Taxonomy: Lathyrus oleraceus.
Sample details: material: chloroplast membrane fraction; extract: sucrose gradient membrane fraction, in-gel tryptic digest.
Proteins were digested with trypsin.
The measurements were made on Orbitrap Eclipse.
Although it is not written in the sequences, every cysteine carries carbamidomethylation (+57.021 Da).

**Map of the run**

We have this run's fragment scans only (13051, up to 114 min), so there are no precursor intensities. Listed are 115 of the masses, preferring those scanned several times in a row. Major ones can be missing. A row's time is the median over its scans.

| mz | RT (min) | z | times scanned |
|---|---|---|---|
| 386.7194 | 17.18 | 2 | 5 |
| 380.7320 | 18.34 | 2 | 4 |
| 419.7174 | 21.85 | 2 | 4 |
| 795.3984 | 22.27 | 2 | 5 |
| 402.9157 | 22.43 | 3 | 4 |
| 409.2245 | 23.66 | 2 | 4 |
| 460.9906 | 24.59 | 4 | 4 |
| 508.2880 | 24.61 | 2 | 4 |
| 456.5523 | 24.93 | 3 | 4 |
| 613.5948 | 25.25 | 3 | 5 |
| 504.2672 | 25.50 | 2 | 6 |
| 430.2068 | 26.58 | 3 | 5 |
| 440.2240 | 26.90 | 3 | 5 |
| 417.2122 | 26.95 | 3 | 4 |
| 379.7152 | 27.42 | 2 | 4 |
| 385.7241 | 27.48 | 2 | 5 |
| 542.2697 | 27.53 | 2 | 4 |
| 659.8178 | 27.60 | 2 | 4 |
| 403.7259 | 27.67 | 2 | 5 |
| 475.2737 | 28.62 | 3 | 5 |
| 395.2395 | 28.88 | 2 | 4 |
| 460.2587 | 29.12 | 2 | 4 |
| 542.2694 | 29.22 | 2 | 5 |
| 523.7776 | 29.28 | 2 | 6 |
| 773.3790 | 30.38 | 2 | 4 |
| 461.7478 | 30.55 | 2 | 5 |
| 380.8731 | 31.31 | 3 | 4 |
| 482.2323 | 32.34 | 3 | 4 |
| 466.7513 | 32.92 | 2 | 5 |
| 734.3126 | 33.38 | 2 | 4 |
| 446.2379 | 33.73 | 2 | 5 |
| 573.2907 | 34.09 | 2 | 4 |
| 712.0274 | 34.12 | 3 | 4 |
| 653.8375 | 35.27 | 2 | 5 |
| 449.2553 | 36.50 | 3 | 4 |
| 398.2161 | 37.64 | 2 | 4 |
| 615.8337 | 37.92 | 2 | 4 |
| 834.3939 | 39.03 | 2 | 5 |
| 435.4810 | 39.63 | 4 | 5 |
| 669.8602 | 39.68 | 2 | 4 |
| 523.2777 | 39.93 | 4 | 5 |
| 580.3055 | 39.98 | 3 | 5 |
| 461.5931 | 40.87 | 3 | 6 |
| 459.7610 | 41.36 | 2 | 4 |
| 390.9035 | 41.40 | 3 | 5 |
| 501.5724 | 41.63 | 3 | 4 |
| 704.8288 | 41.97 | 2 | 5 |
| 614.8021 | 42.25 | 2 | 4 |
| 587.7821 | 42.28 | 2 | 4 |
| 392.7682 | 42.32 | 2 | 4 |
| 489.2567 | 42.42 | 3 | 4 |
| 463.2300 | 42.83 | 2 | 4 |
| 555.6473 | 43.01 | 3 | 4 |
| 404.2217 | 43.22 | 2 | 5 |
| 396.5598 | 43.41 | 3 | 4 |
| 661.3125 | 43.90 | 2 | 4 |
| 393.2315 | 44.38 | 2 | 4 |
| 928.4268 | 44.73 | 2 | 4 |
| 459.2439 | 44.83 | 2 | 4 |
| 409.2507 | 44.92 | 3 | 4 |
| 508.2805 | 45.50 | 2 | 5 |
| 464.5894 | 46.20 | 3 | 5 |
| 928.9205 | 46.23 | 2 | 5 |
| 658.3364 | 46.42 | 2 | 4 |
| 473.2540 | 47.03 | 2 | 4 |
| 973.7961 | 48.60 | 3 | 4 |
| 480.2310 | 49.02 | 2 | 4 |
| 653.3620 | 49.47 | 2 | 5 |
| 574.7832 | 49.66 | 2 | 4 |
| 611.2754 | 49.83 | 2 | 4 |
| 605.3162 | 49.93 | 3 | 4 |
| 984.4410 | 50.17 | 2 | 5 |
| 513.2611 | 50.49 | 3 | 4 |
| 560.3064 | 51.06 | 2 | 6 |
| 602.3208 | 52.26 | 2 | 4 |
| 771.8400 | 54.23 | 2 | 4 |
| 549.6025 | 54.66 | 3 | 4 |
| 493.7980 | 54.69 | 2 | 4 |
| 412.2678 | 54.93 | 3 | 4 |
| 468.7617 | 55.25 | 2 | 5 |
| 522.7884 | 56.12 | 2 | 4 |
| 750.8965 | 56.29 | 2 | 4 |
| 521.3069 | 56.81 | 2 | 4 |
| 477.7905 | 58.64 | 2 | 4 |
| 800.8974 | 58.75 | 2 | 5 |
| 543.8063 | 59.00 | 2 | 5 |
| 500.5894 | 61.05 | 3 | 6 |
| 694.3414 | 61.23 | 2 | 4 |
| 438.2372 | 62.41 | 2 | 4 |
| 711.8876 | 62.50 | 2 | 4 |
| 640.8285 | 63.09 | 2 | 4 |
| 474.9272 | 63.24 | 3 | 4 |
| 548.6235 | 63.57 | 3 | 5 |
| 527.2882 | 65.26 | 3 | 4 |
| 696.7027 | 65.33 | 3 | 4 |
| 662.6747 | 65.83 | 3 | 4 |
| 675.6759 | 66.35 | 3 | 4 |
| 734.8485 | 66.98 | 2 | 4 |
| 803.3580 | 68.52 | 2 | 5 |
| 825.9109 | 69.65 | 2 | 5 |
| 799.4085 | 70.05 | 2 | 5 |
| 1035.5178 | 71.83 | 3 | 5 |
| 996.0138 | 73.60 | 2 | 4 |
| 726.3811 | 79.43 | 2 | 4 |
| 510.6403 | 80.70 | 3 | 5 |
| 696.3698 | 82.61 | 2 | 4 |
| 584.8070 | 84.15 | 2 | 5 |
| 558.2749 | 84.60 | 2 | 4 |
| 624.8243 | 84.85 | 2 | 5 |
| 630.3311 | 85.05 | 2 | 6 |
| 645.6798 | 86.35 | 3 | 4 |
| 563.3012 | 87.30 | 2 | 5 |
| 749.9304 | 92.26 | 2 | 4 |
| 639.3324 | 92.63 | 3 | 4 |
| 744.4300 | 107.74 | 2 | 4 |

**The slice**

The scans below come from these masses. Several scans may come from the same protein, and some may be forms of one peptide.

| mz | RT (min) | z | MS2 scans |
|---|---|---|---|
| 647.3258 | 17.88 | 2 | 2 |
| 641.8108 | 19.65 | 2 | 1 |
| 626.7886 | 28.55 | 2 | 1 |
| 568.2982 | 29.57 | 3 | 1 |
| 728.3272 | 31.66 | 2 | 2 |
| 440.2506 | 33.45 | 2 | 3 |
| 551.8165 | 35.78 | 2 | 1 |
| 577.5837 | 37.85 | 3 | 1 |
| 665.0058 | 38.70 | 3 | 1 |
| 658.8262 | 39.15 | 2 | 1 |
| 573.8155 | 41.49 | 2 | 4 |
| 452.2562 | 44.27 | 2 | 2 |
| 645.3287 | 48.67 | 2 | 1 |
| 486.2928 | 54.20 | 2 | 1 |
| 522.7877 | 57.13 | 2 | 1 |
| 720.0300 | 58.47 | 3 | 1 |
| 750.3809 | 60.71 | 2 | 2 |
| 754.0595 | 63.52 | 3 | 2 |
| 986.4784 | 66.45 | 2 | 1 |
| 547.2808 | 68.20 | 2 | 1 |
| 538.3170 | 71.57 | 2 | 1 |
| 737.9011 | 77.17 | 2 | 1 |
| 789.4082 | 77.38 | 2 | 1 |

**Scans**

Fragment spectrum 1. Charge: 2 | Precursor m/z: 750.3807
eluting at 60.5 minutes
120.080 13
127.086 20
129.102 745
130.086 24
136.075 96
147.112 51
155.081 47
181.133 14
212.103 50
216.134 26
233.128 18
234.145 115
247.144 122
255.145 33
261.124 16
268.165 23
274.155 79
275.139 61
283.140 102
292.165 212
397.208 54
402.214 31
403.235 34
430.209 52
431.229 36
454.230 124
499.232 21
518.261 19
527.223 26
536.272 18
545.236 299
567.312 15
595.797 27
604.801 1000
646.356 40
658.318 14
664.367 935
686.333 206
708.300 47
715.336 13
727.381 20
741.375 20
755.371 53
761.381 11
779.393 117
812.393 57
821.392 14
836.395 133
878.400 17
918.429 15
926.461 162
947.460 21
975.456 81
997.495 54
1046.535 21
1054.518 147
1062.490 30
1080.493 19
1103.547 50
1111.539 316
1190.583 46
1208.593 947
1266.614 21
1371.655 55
Rank 1: KYPGGAFDPLGYSK (99%)
Ions assigned:
y1	147.112
y2	234.145
y3	397.208
y4	454.230
y5	567.312
y6	664.367
y7	779.393
y8	926.461
y9	997.495
y10	1054.518
y11	1111.539
y12	1208.593
y12^2+	604.801
y13	1371.655
y13^2+	686.333
b2	292.165
b8	836.395
b10	1046.535
b11	1103.547
b12	1266.614
y1-H2O	129.102
y1-NH3	130.086
y2-H2O	216.134
y6-H2O	646.356
y7-H2O	761.381
y12-H2O	1190.583
y12-H2O^2+	595.797
b2-H2O	274.155
b2-NH3	275.139
precursor-H2O^2+	741.375
int(PG-CO)	127.086
int(PG)	155.081
int(PGG)	212.103
int(YP-CO)	233.128
int(YP)	261.124
int(PLG)	268.165
int(PGGA)	283.140
int(PGGAF)	430.209
int(PLGY)	431.229
int(PLGYS)	518.261
int(PGGAFD)	545.236
imm(F)	120.080
imm(Y)	136.075

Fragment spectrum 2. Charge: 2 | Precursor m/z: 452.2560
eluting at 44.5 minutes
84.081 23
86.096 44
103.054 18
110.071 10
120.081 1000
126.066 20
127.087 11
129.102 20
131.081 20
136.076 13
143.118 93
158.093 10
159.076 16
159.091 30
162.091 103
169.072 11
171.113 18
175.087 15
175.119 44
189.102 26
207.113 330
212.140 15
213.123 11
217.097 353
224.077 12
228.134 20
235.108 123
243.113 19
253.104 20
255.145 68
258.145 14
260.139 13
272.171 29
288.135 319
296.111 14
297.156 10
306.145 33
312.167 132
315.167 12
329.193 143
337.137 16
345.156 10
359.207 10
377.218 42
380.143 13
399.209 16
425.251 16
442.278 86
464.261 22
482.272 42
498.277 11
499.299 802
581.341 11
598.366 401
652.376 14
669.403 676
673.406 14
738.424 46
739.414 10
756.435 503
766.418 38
Rank 1: FSAVGLGPR (99%)
Ions assigned:
y1	175.119
y2	272.171
y3	329.193
y4	442.278
y5	499.299
y6	598.366
y7	669.403
y8	756.435
b2	235.108
b3	306.145
y1-NH3	158.093
y2-NH3	255.145
y3-NH3	312.167
y4-NH3	425.251
y5-NH3	482.272
y6-NH3	581.341
y7-NH3	652.376
y8-H2O	738.424
y8-NH3	739.414
b2-H2O	217.097
b3-H2O	288.135
a2	207.113
int(SA-CO)	131.081
int(AV-CO)	143.118
int(SA)	159.076
int(AV)	171.113
int(AVG)	228.134
int(SAV)	258.145
int(SAVG)	315.167
imm(L/I)	86.096
imm(F)	120.081

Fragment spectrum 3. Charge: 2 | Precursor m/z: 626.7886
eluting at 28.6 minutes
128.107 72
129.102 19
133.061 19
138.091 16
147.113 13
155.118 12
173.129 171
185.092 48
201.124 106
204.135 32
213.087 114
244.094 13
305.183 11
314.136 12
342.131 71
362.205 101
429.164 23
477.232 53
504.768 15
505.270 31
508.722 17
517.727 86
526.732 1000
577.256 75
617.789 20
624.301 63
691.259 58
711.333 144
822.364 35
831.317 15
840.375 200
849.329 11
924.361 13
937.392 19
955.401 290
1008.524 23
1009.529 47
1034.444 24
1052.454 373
Rank 1: VTPDESFDGTGK (99%)
Ions assigned:
y1	147.113
y2	204.135
y3	305.183
y4	362.205
y5	477.232
y6	624.301
y7	711.333
y8	840.375
y9	955.401
y10	1052.454
y10^2+	526.732
y11^2+	577.256
b2	201.124
y1-H2O	129.102
y8-H2O	822.364
y9-H2O	937.392
y10-H2O	1034.444
y10-H2O^2+	517.727
a2	173.129
precursor-H2O^2+	617.789
int(PD-CO)	185.092
int(PD)	213.087
int(TPD)	314.136
int(PDE)	342.131
int(PDES)	429.164
int(PDESFD)	691.259

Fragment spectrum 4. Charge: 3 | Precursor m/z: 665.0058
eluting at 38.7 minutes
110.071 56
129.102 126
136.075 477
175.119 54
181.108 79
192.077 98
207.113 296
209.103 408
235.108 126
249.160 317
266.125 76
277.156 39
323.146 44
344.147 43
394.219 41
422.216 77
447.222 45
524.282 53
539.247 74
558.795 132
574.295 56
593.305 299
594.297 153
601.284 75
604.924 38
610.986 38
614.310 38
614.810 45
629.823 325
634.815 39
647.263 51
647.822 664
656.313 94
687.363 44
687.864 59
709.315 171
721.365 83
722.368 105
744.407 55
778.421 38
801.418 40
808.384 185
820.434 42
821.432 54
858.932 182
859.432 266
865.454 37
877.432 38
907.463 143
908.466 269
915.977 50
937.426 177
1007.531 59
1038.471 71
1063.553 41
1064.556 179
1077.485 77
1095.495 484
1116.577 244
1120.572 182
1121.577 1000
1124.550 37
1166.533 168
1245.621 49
Rank 1: YIDDLKEPGPSGKPYSAR (99%)
Ions assigned:
y1	175.119
y5	593.305
y7	778.421
y8	865.454
y11	1116.577
y11^2+	558.795
y12	1245.621
y13^2+	687.363
y15^2+	801.418
y16^2+	858.932
b2	277.156
b7	877.432
y12-H2O^2+	614.310
a2	249.160
int(IDD)	344.147
int(PGPSGK)	524.282
imm(Y)	136.075
y12-H2O^2+ M+1	614.810
y13^2+ M+1	687.864
y16^2+ M+1	859.432
Another precursor seems to contribute: YAGTEVDFNGEK, 2+, precursor 665.30. Ions: b2 235.108, y4 447.222, y6 709.315, y7 808.384, y8 937.426, y9 1038.471, y10 1095.495, y11 1166.533

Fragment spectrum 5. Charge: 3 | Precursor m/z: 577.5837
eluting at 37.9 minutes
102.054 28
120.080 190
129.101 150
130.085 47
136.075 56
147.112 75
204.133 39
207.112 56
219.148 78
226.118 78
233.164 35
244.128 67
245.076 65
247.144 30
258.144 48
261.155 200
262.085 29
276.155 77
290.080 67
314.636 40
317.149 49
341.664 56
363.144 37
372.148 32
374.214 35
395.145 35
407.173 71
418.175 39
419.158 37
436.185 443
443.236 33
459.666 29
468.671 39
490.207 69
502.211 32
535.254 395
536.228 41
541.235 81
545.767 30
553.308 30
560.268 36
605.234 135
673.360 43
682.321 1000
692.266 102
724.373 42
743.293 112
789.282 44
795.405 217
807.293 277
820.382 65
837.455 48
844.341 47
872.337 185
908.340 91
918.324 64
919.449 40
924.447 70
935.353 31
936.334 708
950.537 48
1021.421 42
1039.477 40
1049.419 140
Rank 1: not identified

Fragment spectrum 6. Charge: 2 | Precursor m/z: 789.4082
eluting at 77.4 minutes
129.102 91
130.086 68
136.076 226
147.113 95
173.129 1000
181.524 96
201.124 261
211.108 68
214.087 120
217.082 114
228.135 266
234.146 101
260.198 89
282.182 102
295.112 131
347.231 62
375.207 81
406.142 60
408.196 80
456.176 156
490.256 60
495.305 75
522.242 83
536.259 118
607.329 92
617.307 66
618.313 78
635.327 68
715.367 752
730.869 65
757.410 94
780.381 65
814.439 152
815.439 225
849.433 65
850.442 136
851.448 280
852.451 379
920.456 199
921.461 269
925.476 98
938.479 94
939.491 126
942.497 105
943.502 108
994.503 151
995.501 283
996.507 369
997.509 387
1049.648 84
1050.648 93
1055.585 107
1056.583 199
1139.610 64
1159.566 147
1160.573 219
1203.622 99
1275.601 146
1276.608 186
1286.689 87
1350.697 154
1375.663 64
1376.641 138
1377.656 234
Rank 1: no confident match

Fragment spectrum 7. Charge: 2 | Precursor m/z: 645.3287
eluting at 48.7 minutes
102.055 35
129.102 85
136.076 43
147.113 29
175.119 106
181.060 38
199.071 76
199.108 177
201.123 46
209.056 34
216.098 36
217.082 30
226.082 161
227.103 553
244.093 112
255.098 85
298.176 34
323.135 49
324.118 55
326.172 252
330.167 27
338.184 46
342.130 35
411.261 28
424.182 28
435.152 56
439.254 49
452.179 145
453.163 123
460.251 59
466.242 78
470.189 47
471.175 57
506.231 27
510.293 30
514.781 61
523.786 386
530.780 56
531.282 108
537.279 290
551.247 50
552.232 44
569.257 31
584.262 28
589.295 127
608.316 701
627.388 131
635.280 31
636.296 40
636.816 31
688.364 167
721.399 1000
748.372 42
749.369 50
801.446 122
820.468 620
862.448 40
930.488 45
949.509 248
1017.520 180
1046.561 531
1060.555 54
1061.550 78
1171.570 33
Rank 1: ENPEVLAAQYR (99%)
Ions assigned:
y1	175.119
y2	338.184
y3	466.242
y4	537.279
y5	608.316
y6	721.399
y7	820.468
y8	949.509
y9	1046.561
y9^2+	523.786
b2	244.093
b4	470.189
b5	569.257
y9-H2O^2+	514.781
b2-H2O	226.082
b3-H2O	323.135
b3-NH3	324.118
b4-H2O	452.179
b4-NH3	453.163
b5-H2O	551.247
b5-NH3	552.232
a1	102.055
a2	216.098
precursor-NH3^2+	636.816
int(PE-CO)	199.108
int(PE)	227.103
int(PEV)	326.172
int(PEVL)	439.254
int(PEVLA)	510.293
imm(Y)	136.076

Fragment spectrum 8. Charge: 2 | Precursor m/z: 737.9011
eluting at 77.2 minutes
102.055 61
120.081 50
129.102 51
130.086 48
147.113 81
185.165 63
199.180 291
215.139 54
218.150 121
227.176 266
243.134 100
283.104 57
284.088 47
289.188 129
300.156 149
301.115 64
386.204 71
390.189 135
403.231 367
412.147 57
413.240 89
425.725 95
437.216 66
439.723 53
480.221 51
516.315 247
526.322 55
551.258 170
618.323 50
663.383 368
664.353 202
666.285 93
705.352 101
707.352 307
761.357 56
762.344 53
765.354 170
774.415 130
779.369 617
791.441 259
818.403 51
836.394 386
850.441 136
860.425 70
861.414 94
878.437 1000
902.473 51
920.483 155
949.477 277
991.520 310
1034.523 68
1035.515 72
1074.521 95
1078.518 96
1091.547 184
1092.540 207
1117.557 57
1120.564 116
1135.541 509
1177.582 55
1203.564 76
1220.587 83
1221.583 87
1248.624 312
Rank 1: ILLGEIEGTCITR (99%)
Ions assigned:
y6	707.352
y7	836.394
y8	949.477
y9	1078.518
y10	1135.541
y11	1248.624
b2	227.176
b5	526.322
a2	199.180
int(LLGE)	413.240
imm(E)	102.055
Another precursor seems to contribute: LGEHNIDVLEGNEQFINAAK, 3+, precursor 737.71. Ions: y1 147.113, y2 218.150, y3 289.188, b3 300.156, y4 403.231, b4 437.216, y5 516.315, b5 551.258, y6 663.383, b7 779.369, y7 791.441, b8 878.437, y8 920.483, b9 991.520, y9 1034.523, y10 1091.547, b10 1120.564, b11 1177.582, y11 1220.587

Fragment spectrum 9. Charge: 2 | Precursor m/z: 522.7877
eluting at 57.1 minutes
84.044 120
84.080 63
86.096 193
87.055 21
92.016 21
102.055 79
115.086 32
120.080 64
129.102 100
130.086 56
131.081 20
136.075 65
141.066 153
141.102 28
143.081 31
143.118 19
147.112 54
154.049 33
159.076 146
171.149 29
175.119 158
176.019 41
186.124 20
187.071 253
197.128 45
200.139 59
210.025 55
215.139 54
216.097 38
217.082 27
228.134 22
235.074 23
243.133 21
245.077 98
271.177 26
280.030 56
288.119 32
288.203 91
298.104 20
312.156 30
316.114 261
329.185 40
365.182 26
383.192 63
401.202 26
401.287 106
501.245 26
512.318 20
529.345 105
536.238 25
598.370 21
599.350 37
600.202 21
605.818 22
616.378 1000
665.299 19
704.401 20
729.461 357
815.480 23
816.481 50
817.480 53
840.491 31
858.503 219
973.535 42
Rank 1: ADEISQIIR (99%)
Ions assigned:
y1	175.119
y2	288.203
y3	401.287
y4	529.345
y5	616.378
y6	729.461
y7	858.503
y8	973.535
b2	187.071
b3	316.114
y2-NH3	271.177
y4-NH3	512.318
y5-H2O	598.370
y5-NH3	599.350
y7-H2O	840.491
b3-H2O	298.104
a2	159.076
a3	288.119
int(EI-CO)	215.139
int(SQ)	216.097
int(DE-CO)	217.082
int(EI)	243.133
int(DE)	245.077
imm(E-H2O)	84.044
imm(L/I)	86.096
imm(E)	102.055

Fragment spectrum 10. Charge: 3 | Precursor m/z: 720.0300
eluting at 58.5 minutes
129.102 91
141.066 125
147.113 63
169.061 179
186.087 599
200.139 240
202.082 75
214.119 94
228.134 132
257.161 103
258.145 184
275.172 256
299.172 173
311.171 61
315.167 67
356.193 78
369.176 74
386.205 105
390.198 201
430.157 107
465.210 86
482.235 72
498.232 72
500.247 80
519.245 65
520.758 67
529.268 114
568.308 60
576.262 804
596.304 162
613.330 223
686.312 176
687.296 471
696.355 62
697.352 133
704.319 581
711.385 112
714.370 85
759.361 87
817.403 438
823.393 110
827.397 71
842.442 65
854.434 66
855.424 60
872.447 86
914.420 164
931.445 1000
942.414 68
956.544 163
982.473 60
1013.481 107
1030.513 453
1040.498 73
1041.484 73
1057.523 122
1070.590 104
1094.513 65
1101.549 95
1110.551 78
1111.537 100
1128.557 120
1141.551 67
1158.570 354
Rank 1: ANISNLTGTQGAVNIQGEDQK (99%)
Ions assigned:
y1	147.113
y2	275.172
y3	390.198
y4	519.245
y5	576.262
y6	704.319
y7	817.403
y8	931.445
y9	1030.513
y10	1101.549
y11	1158.570
b2	186.087
b3	299.172
b4	386.205
b5	500.247
b6	613.330
b7	714.370
b9	872.447
b11	1057.523
b12	1128.557
y1-H2O	129.102
y2-H2O	257.161
y2-NH3	258.145
y6-H2O	686.312
y6-NH3	687.296
y8-NH3	914.420
y9-NH3	1013.481
y11-NH3	1141.551
b2-NH3	169.061
b4-NH3	369.176
b5-H2O	482.235
b6-NH3	596.304
b7-NH3	697.352
b9-H2O	854.434
b9-NH3	855.424
b11-NH3	1040.498
b12-H2O	1110.551
b12-NH3	1111.537
int(NI-CO)	200.139
int(SN)	202.082
int(VN)	214.119
int(NI)	228.134
int(NIS)	315.167
int(NIQ)	356.193
int(QGED)	430.157

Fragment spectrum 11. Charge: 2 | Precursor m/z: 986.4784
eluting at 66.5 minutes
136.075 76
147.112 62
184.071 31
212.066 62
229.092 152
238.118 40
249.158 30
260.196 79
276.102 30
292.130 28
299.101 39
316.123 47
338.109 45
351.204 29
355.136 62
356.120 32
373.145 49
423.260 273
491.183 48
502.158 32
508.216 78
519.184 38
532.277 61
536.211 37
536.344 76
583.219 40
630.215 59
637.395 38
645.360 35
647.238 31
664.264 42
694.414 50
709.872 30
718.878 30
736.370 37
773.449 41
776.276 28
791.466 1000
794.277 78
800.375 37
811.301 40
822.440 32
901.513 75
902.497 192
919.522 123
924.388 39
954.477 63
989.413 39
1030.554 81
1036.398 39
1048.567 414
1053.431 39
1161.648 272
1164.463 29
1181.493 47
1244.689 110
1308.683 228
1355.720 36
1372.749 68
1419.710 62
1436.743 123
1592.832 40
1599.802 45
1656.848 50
Rank 1: NNSGYQM(ox)IEQPGTIYLK (99%)
Ions assigned:
y1	147.112
y2	260.196
y3	423.260
y4	536.344
y5	637.395
y6	694.414
y7	791.466
y8	919.522
y9	1048.567
y10	1161.648
y11	1308.683
y12	1436.743
y12^2+	718.878
y13	1599.802
b2	229.092
b3	316.123
b4	373.145
b5	536.211
b6	664.264
b7	811.301
b8	924.388
b9	1053.431
b10	1181.493
y7-H2O	773.449
y8-H2O	901.513
y8-NH3	902.497
y9-H2O	1030.554
y11-CH4SO	1244.689
y12-CH4SO	1372.749
y12-NH3	1419.710
y12-H2O^2+	709.872
y14-CH4SO	1592.832
b2-NH3	212.066
b3-NH3	299.101
b4-H2O	355.136
b4-NH3	356.120
b5-NH3	519.184
b6-NH3	647.238
b7-NH3	794.277
b9-NH3	1036.398
b10-NH3	1164.463
a5	508.216
precursor-CH4SO^2+	954.477
int(QM(ox))	276.102
int(YQ)	292.130
int(PGTIY)	532.277
int(PGTIYL)	645.360
imm(Y)	136.075

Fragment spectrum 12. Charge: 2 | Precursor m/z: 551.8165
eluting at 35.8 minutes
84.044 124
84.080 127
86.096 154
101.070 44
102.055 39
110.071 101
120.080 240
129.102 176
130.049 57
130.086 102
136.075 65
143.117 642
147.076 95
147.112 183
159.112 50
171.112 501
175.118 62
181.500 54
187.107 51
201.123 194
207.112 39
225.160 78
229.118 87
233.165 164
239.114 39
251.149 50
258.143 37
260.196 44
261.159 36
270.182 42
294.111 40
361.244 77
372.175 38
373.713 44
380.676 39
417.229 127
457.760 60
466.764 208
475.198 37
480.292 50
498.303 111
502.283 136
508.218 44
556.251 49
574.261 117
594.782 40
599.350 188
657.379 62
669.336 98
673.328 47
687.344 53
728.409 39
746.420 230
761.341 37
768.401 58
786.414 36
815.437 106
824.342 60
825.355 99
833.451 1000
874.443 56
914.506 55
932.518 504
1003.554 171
Rank 1: VAVSFTHTIK (99%)
Ions assigned:
y1	147.112
y2	260.196
y3	361.244
y4	498.303
y5	599.350
y6	746.420
y6^2+	373.713
y7	833.451
y7^2+	417.229
y8	932.518
y8^2+	466.764
y9	1003.554
y9^2+	502.283
b2	171.112
b3	270.182
y1-H2O	129.102
y1-NH3	130.086
y4-H2O	480.292
y6-H2O	728.409
y7-H2O	815.437
y8-H2O	914.506
y8-H2O^2+	457.760
a2	143.117
int(VS-CO)	159.112
int(VS)	187.107
int(TH)	239.114
int(AVS)	258.143
imm(K-NH3)	84.080
imm(L/I)	86.096
imm(H)	110.071
imm(F)	120.080

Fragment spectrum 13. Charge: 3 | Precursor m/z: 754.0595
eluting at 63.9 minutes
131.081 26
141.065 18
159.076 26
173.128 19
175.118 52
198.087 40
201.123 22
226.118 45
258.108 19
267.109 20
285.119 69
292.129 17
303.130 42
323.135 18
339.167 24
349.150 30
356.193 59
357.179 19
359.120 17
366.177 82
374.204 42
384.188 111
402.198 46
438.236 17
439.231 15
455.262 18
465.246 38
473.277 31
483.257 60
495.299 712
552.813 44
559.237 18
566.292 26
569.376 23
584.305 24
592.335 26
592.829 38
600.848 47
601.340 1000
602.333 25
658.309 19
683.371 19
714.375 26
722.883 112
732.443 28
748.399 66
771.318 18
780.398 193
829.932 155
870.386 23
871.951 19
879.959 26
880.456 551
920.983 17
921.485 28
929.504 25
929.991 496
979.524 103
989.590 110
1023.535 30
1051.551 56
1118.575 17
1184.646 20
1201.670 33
Rank 1: no confident match
Part of the spectrum fits: GTGSVVTVDQDPNTRYPVVVR, 3+, precursor 753.73. Ions: b2 159.076, y1 175.118, b4 303.130, b5 402.198, y5 569.376, y6 732.443, y8 989.590

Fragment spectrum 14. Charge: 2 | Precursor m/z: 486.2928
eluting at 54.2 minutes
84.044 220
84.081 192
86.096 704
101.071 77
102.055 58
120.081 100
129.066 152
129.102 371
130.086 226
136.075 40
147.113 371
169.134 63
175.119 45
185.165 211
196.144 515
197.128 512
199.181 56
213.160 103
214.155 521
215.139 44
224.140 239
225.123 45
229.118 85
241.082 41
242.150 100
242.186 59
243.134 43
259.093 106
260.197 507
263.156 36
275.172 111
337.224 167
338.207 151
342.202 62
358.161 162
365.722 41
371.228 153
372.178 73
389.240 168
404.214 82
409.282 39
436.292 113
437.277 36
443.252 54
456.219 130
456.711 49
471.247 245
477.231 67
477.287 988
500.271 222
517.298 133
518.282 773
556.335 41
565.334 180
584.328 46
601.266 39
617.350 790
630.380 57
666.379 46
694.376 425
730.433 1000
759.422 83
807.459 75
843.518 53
Rank 1: QILVEELK (99%)
Ions assigned:
y1	147.113
y2	260.197
y3	389.240
y4	518.282
y5	617.350
y6	730.433
y6^2+	365.722
y7	843.518
b2	242.150
y1-H2O	129.102
y1-NH3	130.086
y2-H2O	242.186
y3-H2O	371.228
y4-H2O	500.271
b2-H2O	224.140
b2-NH3	225.123
b3-H2O	337.224
b3-NH3	338.207
b4-H2O	436.292
b4-NH3	437.277
b5-H2O	565.334
b6-H2O	694.376
b7-H2O	807.459
a1	101.071
a2	214.155
precursor-H2O^2+	477.287
int(LV-CO)	185.165
int(LV)	213.160
int(EL-CO)	215.139
int(VE)	229.118
int(EE-H2O)	241.082
int(EL)	243.134
int(EE)	259.093
int(LVE)	342.202
int(VEE)	358.161
int(EEL)	372.178
int(LVEE)	471.247
imm(E-H2O)	84.044
imm(K-NH3)	84.081
imm(L/I)	86.096
imm(E)	102.055
Another precursor seems to contribute: VKDQVQEILEGAK, 3+, precursor 486.27. Ions: y3 275.172, y4 404.214, y5 517.298, y6 630.380, y7 759.422

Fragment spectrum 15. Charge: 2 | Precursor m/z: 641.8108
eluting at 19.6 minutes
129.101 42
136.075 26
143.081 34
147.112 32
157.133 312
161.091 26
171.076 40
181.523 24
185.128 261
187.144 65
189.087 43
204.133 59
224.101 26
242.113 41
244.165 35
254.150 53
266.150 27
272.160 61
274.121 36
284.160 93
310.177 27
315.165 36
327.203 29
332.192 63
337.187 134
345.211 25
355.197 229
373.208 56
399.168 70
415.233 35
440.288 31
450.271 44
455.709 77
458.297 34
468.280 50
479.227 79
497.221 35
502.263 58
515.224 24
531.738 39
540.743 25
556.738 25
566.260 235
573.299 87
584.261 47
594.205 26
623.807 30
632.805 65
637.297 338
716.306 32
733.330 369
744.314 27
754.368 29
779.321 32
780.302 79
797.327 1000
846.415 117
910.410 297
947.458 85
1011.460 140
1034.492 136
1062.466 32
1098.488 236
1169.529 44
Rank 1: LASTICASM(ox)QGK (99%)
Ions assigned:
y1	147.112
y2	204.133
y3	332.192
y4	479.227
y5	566.260
y6	637.297
y7	797.327
y7^2+	399.168
y8	910.410
y8^2+	455.709
y9	1011.460
y10	1098.488
y11	1169.529
b2	185.128
b3	272.160
b4	373.208
y1-H2O	129.101
y3-NH3	315.165
y5-CH4SO	502.263
y6-CH4SO	573.299
y7-CH4SO	733.330
y7-H2O	779.321
y7-NH3	780.302
y8-CH4SO	846.415
y9-CH4SO	947.458
y10-CH4SO	1034.492
y10-H2O^2+	540.743
b3-H2O	254.150
b4-H2O	355.197
b5-H2O	468.280
b10-NH3	1062.466
a2	157.133
a3	244.165
a4	345.211
precursor-H2O^2+	632.805
int(ST-CO)	161.091
int(ST-H2O)	171.076
int(ST)	189.087
int(IC)	274.121

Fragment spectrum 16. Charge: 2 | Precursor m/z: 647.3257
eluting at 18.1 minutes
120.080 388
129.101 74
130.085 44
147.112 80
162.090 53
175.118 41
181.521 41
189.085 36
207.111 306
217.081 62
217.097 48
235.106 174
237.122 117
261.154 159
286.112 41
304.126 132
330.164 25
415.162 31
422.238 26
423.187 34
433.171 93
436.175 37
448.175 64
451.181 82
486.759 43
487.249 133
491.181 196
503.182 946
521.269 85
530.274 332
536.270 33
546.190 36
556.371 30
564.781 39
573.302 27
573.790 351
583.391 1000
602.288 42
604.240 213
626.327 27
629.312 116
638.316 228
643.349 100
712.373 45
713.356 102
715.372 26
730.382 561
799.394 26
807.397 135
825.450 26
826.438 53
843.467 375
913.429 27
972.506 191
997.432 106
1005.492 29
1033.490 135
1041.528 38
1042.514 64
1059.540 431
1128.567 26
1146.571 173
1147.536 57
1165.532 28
Rank 1: FSSEISRPENK (99%)
Ions assigned:
y1	147.112
y2	261.154
y4	487.249
y5	643.349
y6	730.382
y7	843.467
y7^2+	422.238
y8	972.506
y8^2+	486.759
y9	1059.540
y9^2+	530.274
y10	1146.571
y10^2+	573.790
b2	235.106
b4	451.181
b7	807.397
b9	1033.490
b10	1147.536
y1-H2O	129.101
y1-NH3	130.085
y5-NH3	626.327
y6-H2O	712.373
y6-NH3	713.356
y7-H2O	825.450
y7-NH3	826.438
y9-H2O	1041.528
y9-NH3	1042.514
y9-H2O^2+	521.269
y10-H2O	1128.567
y10-H2O^2+	564.781
b2-H2O	217.097
b3-H2O	304.126
b4-H2O	433.171
a2	207.111
a4	423.187
a9	1005.492
precursor-H2O^2+	638.316
int(SE-CO)	189.085
int(SE)	217.081
int(SEI)	330.164
imm(F)	120.080

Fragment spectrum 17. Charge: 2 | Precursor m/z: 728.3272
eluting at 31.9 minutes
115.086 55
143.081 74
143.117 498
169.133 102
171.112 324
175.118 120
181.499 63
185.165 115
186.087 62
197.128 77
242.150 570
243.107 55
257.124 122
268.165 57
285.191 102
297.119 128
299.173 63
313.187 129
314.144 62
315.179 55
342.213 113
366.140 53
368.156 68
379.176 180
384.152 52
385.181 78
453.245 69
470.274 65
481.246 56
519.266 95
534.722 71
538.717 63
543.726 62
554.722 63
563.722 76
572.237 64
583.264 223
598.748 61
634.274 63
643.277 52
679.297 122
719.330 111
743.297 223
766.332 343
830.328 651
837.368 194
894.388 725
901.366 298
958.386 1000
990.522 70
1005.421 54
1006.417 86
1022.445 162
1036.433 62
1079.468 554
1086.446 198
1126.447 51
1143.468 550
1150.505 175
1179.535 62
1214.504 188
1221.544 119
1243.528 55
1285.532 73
Rank 1: GIAAGQGASCGFGM(ox)R (99%)
Ions assigned:
y1	175.118
y3	379.176
y5	583.264
y6	743.297
y7	830.328
y8	901.366
y9	958.386
y10	1086.446
y10^2+	543.726
y11	1143.468
y11^2+	572.237
y12	1214.504
y13	1285.532
y13^2+	643.277
b2	171.112
b3	242.150
b4	313.187
y3-CH4SO	315.179
y5-CH4SO	519.266
y6-CH4SO	679.297
y7-CH4SO	766.332
y8-CH4SO	837.368
y9-CH4SO	894.388
y10-CH4SO	1022.445
y10-H2O^2+	534.722
y11-CH4SO	1079.468
y11-NH3	1126.447
y11-NH3^2+	563.722
y12-CH4SO	1150.505
y12-H2O^2+	598.748
y13-CH4SO	1221.544
y13-H2O^2+	634.274
a2	143.117
a4	285.191
int(AA-CO)	115.086
int(AA)	143.081
int(GQ)	186.087
int(GQG)	243.107
int(AGQ)	257.124
int(AGQG)	314.144

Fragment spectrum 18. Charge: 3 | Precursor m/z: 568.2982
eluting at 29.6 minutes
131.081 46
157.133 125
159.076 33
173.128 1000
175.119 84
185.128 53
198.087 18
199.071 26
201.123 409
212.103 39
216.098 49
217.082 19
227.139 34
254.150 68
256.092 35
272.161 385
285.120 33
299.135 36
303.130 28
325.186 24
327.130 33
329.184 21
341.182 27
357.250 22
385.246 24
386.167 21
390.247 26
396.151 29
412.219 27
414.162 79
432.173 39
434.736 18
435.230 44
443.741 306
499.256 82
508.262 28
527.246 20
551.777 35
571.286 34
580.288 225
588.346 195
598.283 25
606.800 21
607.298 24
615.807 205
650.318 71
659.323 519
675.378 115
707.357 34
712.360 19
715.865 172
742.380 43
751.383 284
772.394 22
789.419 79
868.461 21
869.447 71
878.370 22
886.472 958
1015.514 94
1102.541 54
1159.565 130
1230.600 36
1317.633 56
Rank 1: no peptide assigned
Part of the spectrum fits: SLALSAGSEPNSPTSKR, 3+, precursor 567.96. Ions: y1 175.119, b2 201.123, b3 272.161, b4 385.246, y3 390.247, y5 588.346, y6 675.378, y7 789.419, y8 886.472, y9 1015.514, y10 1102.541, y11 1159.565, y12 1230.600, y13 1317.633

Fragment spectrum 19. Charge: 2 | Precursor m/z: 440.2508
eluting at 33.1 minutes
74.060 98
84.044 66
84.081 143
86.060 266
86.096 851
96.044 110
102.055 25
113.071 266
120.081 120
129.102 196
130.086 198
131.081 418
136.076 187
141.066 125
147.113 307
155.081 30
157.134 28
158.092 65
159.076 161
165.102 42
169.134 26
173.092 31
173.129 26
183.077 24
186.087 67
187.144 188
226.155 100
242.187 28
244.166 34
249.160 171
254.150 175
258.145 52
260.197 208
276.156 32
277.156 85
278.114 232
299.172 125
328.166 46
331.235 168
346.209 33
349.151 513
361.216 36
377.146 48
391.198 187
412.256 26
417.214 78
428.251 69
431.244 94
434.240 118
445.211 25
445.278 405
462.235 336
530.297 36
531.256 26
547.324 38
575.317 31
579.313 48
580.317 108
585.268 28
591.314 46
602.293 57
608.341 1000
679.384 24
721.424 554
Rank 1: GTLYNAIK (99%)
Ions assigned:
y1	147.113
y2	260.197
y3	331.235
y4	445.278
y5	608.341
y6	721.424
y6^2+	361.216
b2	159.076
y1-H2O	129.102
y1-NH3	130.086
y2-H2O	242.187
y4-NH3	428.251
y5-NH3	591.314
b2-H2O	141.066
b3-H2O	254.150
b4-H2O	417.214
b5-H2O	531.256
b6-H2O	602.293
a2	131.081
a3	244.166
precursor-H2O^2+	431.244
int(NA-CO)	158.092
int(NA)	186.087
int(LY-CO)	249.160
int(LY)	277.156
int(YN)	278.114
int(NAI)	299.172
int(YNA)	349.151
int(LYN)	391.198
int(LYNA)	462.235
imm(T)	74.060
imm(K-NH3)	84.081
imm(L/I)	86.096
imm(Y)	136.076

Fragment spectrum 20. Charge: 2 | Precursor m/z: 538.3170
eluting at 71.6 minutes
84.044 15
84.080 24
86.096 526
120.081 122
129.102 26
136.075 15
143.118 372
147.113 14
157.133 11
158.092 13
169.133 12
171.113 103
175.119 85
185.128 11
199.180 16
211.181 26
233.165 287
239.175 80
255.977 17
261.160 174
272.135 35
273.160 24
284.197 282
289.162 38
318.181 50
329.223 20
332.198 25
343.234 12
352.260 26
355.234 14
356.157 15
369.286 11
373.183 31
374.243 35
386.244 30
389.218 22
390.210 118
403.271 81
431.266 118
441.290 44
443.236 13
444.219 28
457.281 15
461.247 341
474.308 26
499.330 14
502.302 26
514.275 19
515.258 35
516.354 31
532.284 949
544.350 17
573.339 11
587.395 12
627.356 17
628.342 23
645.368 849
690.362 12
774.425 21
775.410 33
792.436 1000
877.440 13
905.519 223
Rank 1: GIIFLAATNR (99%)
Ions assigned:
y1	175.119
y2	289.162
y3	390.210
y4	461.247
y5	532.284
y6	645.368
y7	792.436
y8	905.519
b2	171.113
b3	284.197
b4	431.266
b5	544.350
y1-NH3	158.092
y2-NH3	272.135
y3-NH3	373.183
y4-H2O	443.236
y4-NH3	444.219
y5-H2O	514.275
y5-NH3	515.258
y6-H2O	627.356
y6-NH3	628.342
y7-H2O	774.425
y7-NH3	775.410
a2	143.118
a4	403.271
a5	516.354
int(LA-CO)	157.133
int(LA)	185.128
int(IF-CO)	233.165
int(IF)	261.160
int(FLA)	332.198
int(IIF)	374.243
imm(L/I)	86.096
imm(F)	120.081

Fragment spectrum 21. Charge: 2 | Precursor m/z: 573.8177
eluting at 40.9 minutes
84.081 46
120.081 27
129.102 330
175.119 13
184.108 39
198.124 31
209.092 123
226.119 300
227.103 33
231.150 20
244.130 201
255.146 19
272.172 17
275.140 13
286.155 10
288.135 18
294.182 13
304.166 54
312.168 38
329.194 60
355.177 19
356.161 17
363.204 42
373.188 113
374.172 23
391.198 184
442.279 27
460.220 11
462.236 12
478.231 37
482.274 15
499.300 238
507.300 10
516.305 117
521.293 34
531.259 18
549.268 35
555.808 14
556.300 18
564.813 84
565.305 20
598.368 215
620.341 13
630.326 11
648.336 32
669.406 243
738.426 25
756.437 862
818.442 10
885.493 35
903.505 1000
Relative to scan 2, this peptide measures about 243.12 Da heavier. Recurring here: scan 2's y1, y2, y3, y4, y5, y6, y7 and y8. Shifted by that mass: that scan's b2 to 478.231 (b4 here), b3 to 549.268 (b5 here).
Rank 1: DKFSAVGLGPR (99%)
Ions assigned:
y1	175.119
y2	272.172
y3	329.194
y4	442.279
y5	499.300
y6	598.368
y7	669.406
y8	756.437
y9	903.505
y10^2+	516.305
b2	244.130
b3	391.198
b4	478.231
b5	549.268
b5^2+	275.140
b6	648.336
b8	818.442
y2-NH3	255.146
y3-NH3	312.168
y5-NH3	482.274
y8-H2O	738.426
y9-H2O	885.493
y10-H2O^2+	507.300
b2-H2O	226.119
b2-NH3	227.103
b3-H2O	373.188
b3-NH3	374.172
b4-H2O	460.220
b5-H2O	531.259
b6-H2O	630.326
a3	363.204
a6	620.341
precursor-H2O^2+	564.813
precursor-NH3^2+	565.305
imm(K-NH3)	84.081
imm(F)	120.081

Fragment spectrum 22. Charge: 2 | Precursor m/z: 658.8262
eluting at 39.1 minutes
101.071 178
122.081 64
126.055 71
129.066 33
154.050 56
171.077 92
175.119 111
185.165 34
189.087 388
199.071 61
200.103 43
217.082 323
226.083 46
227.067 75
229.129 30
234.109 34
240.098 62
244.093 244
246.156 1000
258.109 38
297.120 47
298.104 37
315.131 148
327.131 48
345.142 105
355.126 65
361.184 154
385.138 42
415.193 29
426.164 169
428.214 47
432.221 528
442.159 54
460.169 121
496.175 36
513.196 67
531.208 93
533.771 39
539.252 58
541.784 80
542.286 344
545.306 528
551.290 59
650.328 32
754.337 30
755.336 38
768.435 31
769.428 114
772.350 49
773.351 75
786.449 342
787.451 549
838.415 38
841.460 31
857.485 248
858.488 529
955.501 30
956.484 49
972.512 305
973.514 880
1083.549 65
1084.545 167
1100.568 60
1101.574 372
Rank 1: SEQDAQLIADAR (99%)
Ions assigned:
y1	175.119
y2	246.156
y3	361.184
y4	432.221
y5	545.306
y7	786.449
y8	857.485
y9	972.512
y10	1100.568
b2	217.082
b3	345.142
b4	460.169
b5	531.208
b7	772.350
y2-NH3	229.129
y4-NH3	415.193
y7-H2O	768.435
y7-NH3	769.428
y10-NH3	1083.549
y10-H2O^2+	541.784
b2-H2O	199.071
b3-H2O	327.131
b4-H2O	442.159
b5-H2O	513.196
b7-H2O	754.337
a2	189.087
int(AQ)	200.103
int(EQ-H2O)	240.098
int(QD)	244.093
int(EQ)	258.109
int(QDA)	315.131
int(DAQL)	428.214
imm(Q)	101.071

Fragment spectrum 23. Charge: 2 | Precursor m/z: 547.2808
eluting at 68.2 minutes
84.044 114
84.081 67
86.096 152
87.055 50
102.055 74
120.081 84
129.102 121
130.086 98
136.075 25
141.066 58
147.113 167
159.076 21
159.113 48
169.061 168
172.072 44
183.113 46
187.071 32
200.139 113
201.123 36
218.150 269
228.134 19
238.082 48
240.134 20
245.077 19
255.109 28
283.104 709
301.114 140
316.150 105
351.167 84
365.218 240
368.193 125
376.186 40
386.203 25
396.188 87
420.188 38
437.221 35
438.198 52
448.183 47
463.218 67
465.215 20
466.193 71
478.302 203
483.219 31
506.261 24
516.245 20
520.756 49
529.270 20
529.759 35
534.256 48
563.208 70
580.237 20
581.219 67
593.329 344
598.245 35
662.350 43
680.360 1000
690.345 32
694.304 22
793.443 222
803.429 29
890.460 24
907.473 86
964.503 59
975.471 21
Rank 1: EGNLSDLFAK (99%)
Ions assigned:
y1	147.113
y2	218.150
y3	365.218
y4	478.302
y5	593.329
y6	680.360
y7	793.443
y9	964.503
b2	187.071
b3	301.114
y1-H2O	129.102
y1-NH3	130.086
y2-H2O	200.139
y2-NH3	201.123
y6-H2O	662.350
y8-NH3	890.460
b2-H2O	169.061
b3-H2O	283.104
b4-H2O	396.188
b5-H2O	483.219
b6-H2O	598.245
a1	102.055
a2	159.076
int(GN)	172.072
int(NL)	228.134
int(LSD)	316.150
int(DLF)	376.186
int(SDLF)	463.218
imm(E-H2O)	84.044
imm(K-NH3)	84.081
imm(L/I)	86.096
imm(N)	87.055
imm(F)	120.081

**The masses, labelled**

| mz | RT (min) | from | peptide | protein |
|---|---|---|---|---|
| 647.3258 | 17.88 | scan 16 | FSSEISRPENK | Thylakoid lumenal 29 kDa protein (A0A9D4YA34) |
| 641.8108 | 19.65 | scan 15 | LASTICASM(ox)QGK | Protein root UVB sensitive 2 (A0A9D5B1Q2) |
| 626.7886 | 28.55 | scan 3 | VTPDESFDGTGK | PDZ domain-containing protein (A0A9D4VWN6) |
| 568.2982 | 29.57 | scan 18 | unknown | - |
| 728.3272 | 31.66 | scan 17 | GIAAGQGASCGFGM(ox)R | RPL15 |
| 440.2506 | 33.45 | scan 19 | GTLYNAIK | Thylakoid lumenal 29 kDa protein (A0A9D4YA34) |
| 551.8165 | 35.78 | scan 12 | VAVSFTHTIK | Chloroplast phosphoenolpyruvate/phosphate translocator (A4UTS3) |
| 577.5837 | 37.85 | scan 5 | unknown | - |
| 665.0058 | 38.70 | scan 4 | YIDDLKEPGPSGKPYSAR | FBP |
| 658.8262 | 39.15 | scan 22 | SEQDAQLIADAR | GATA-type transcription activator N-terminal domain-containing protein (A0A9D4WP18) |
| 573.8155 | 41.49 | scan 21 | DKFSAVGLGPR | Thylakoid lumenal 29 kDa protein (A0A9D4YA34) |
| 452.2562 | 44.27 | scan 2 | FSAVGLGPR | Thylakoid lumenal 29 kDa protein (A0A9D4YA34) |
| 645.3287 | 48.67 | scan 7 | ENPEVLAAQYR | CGL160/ATPI domain-containing protein (A0A9D4ZZC8) |
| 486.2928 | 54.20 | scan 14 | QILVEELK | Uncharacterized protein (A0A9D4YID1) |
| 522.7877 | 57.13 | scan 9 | ADEISQIIR | atpA |
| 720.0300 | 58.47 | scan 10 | ANISNLTGTQGAVNIQGEDQK | FBP |
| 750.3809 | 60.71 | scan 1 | KYPGGAFDPLGYSK | Chlorophyll a-b binding protein, chloroplastic (A0A9D5GWC2) |
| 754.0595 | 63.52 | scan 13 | unknown | - |
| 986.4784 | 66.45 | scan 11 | NNSGYQM(ox)IEQPGTIYLK | ycf2 |
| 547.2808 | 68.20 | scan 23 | EGNLSDLFAK | Protein root UVB sensitive 2 (A0A9D5B1Q2) |
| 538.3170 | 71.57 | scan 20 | GIIFLAATNR | Inactive ATP-dependent zinc metalloprotease FTSHI 1 (A0A9D4VH19) |
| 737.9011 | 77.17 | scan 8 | ILLGEIEGTCITR | rpoA |
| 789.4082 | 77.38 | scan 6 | unknown | - |

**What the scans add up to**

- Scans 2, 16, 19 and 21: 4 peptides of Thylakoid lumenal 29 kDa protein (KIW84_022219, A0A9D4YA34). These scans cover residues 104-111, 146-156 and 261-271 of its 353 residues.
- Scans 4 and 10: 2 peptides of Fructose-1,6-bisphosphatase, chloroplastic (FBP, P46275). These scans cover residues 109-129 and 301-318 of its 407 residues.
- Scans 15 and 23: 2 peptides of Protein root UVB sensitive 2 (KIW84_032055, A0A9D5B1Q2). These scans cover residues 194-203 and 222-233 of its 414 residues.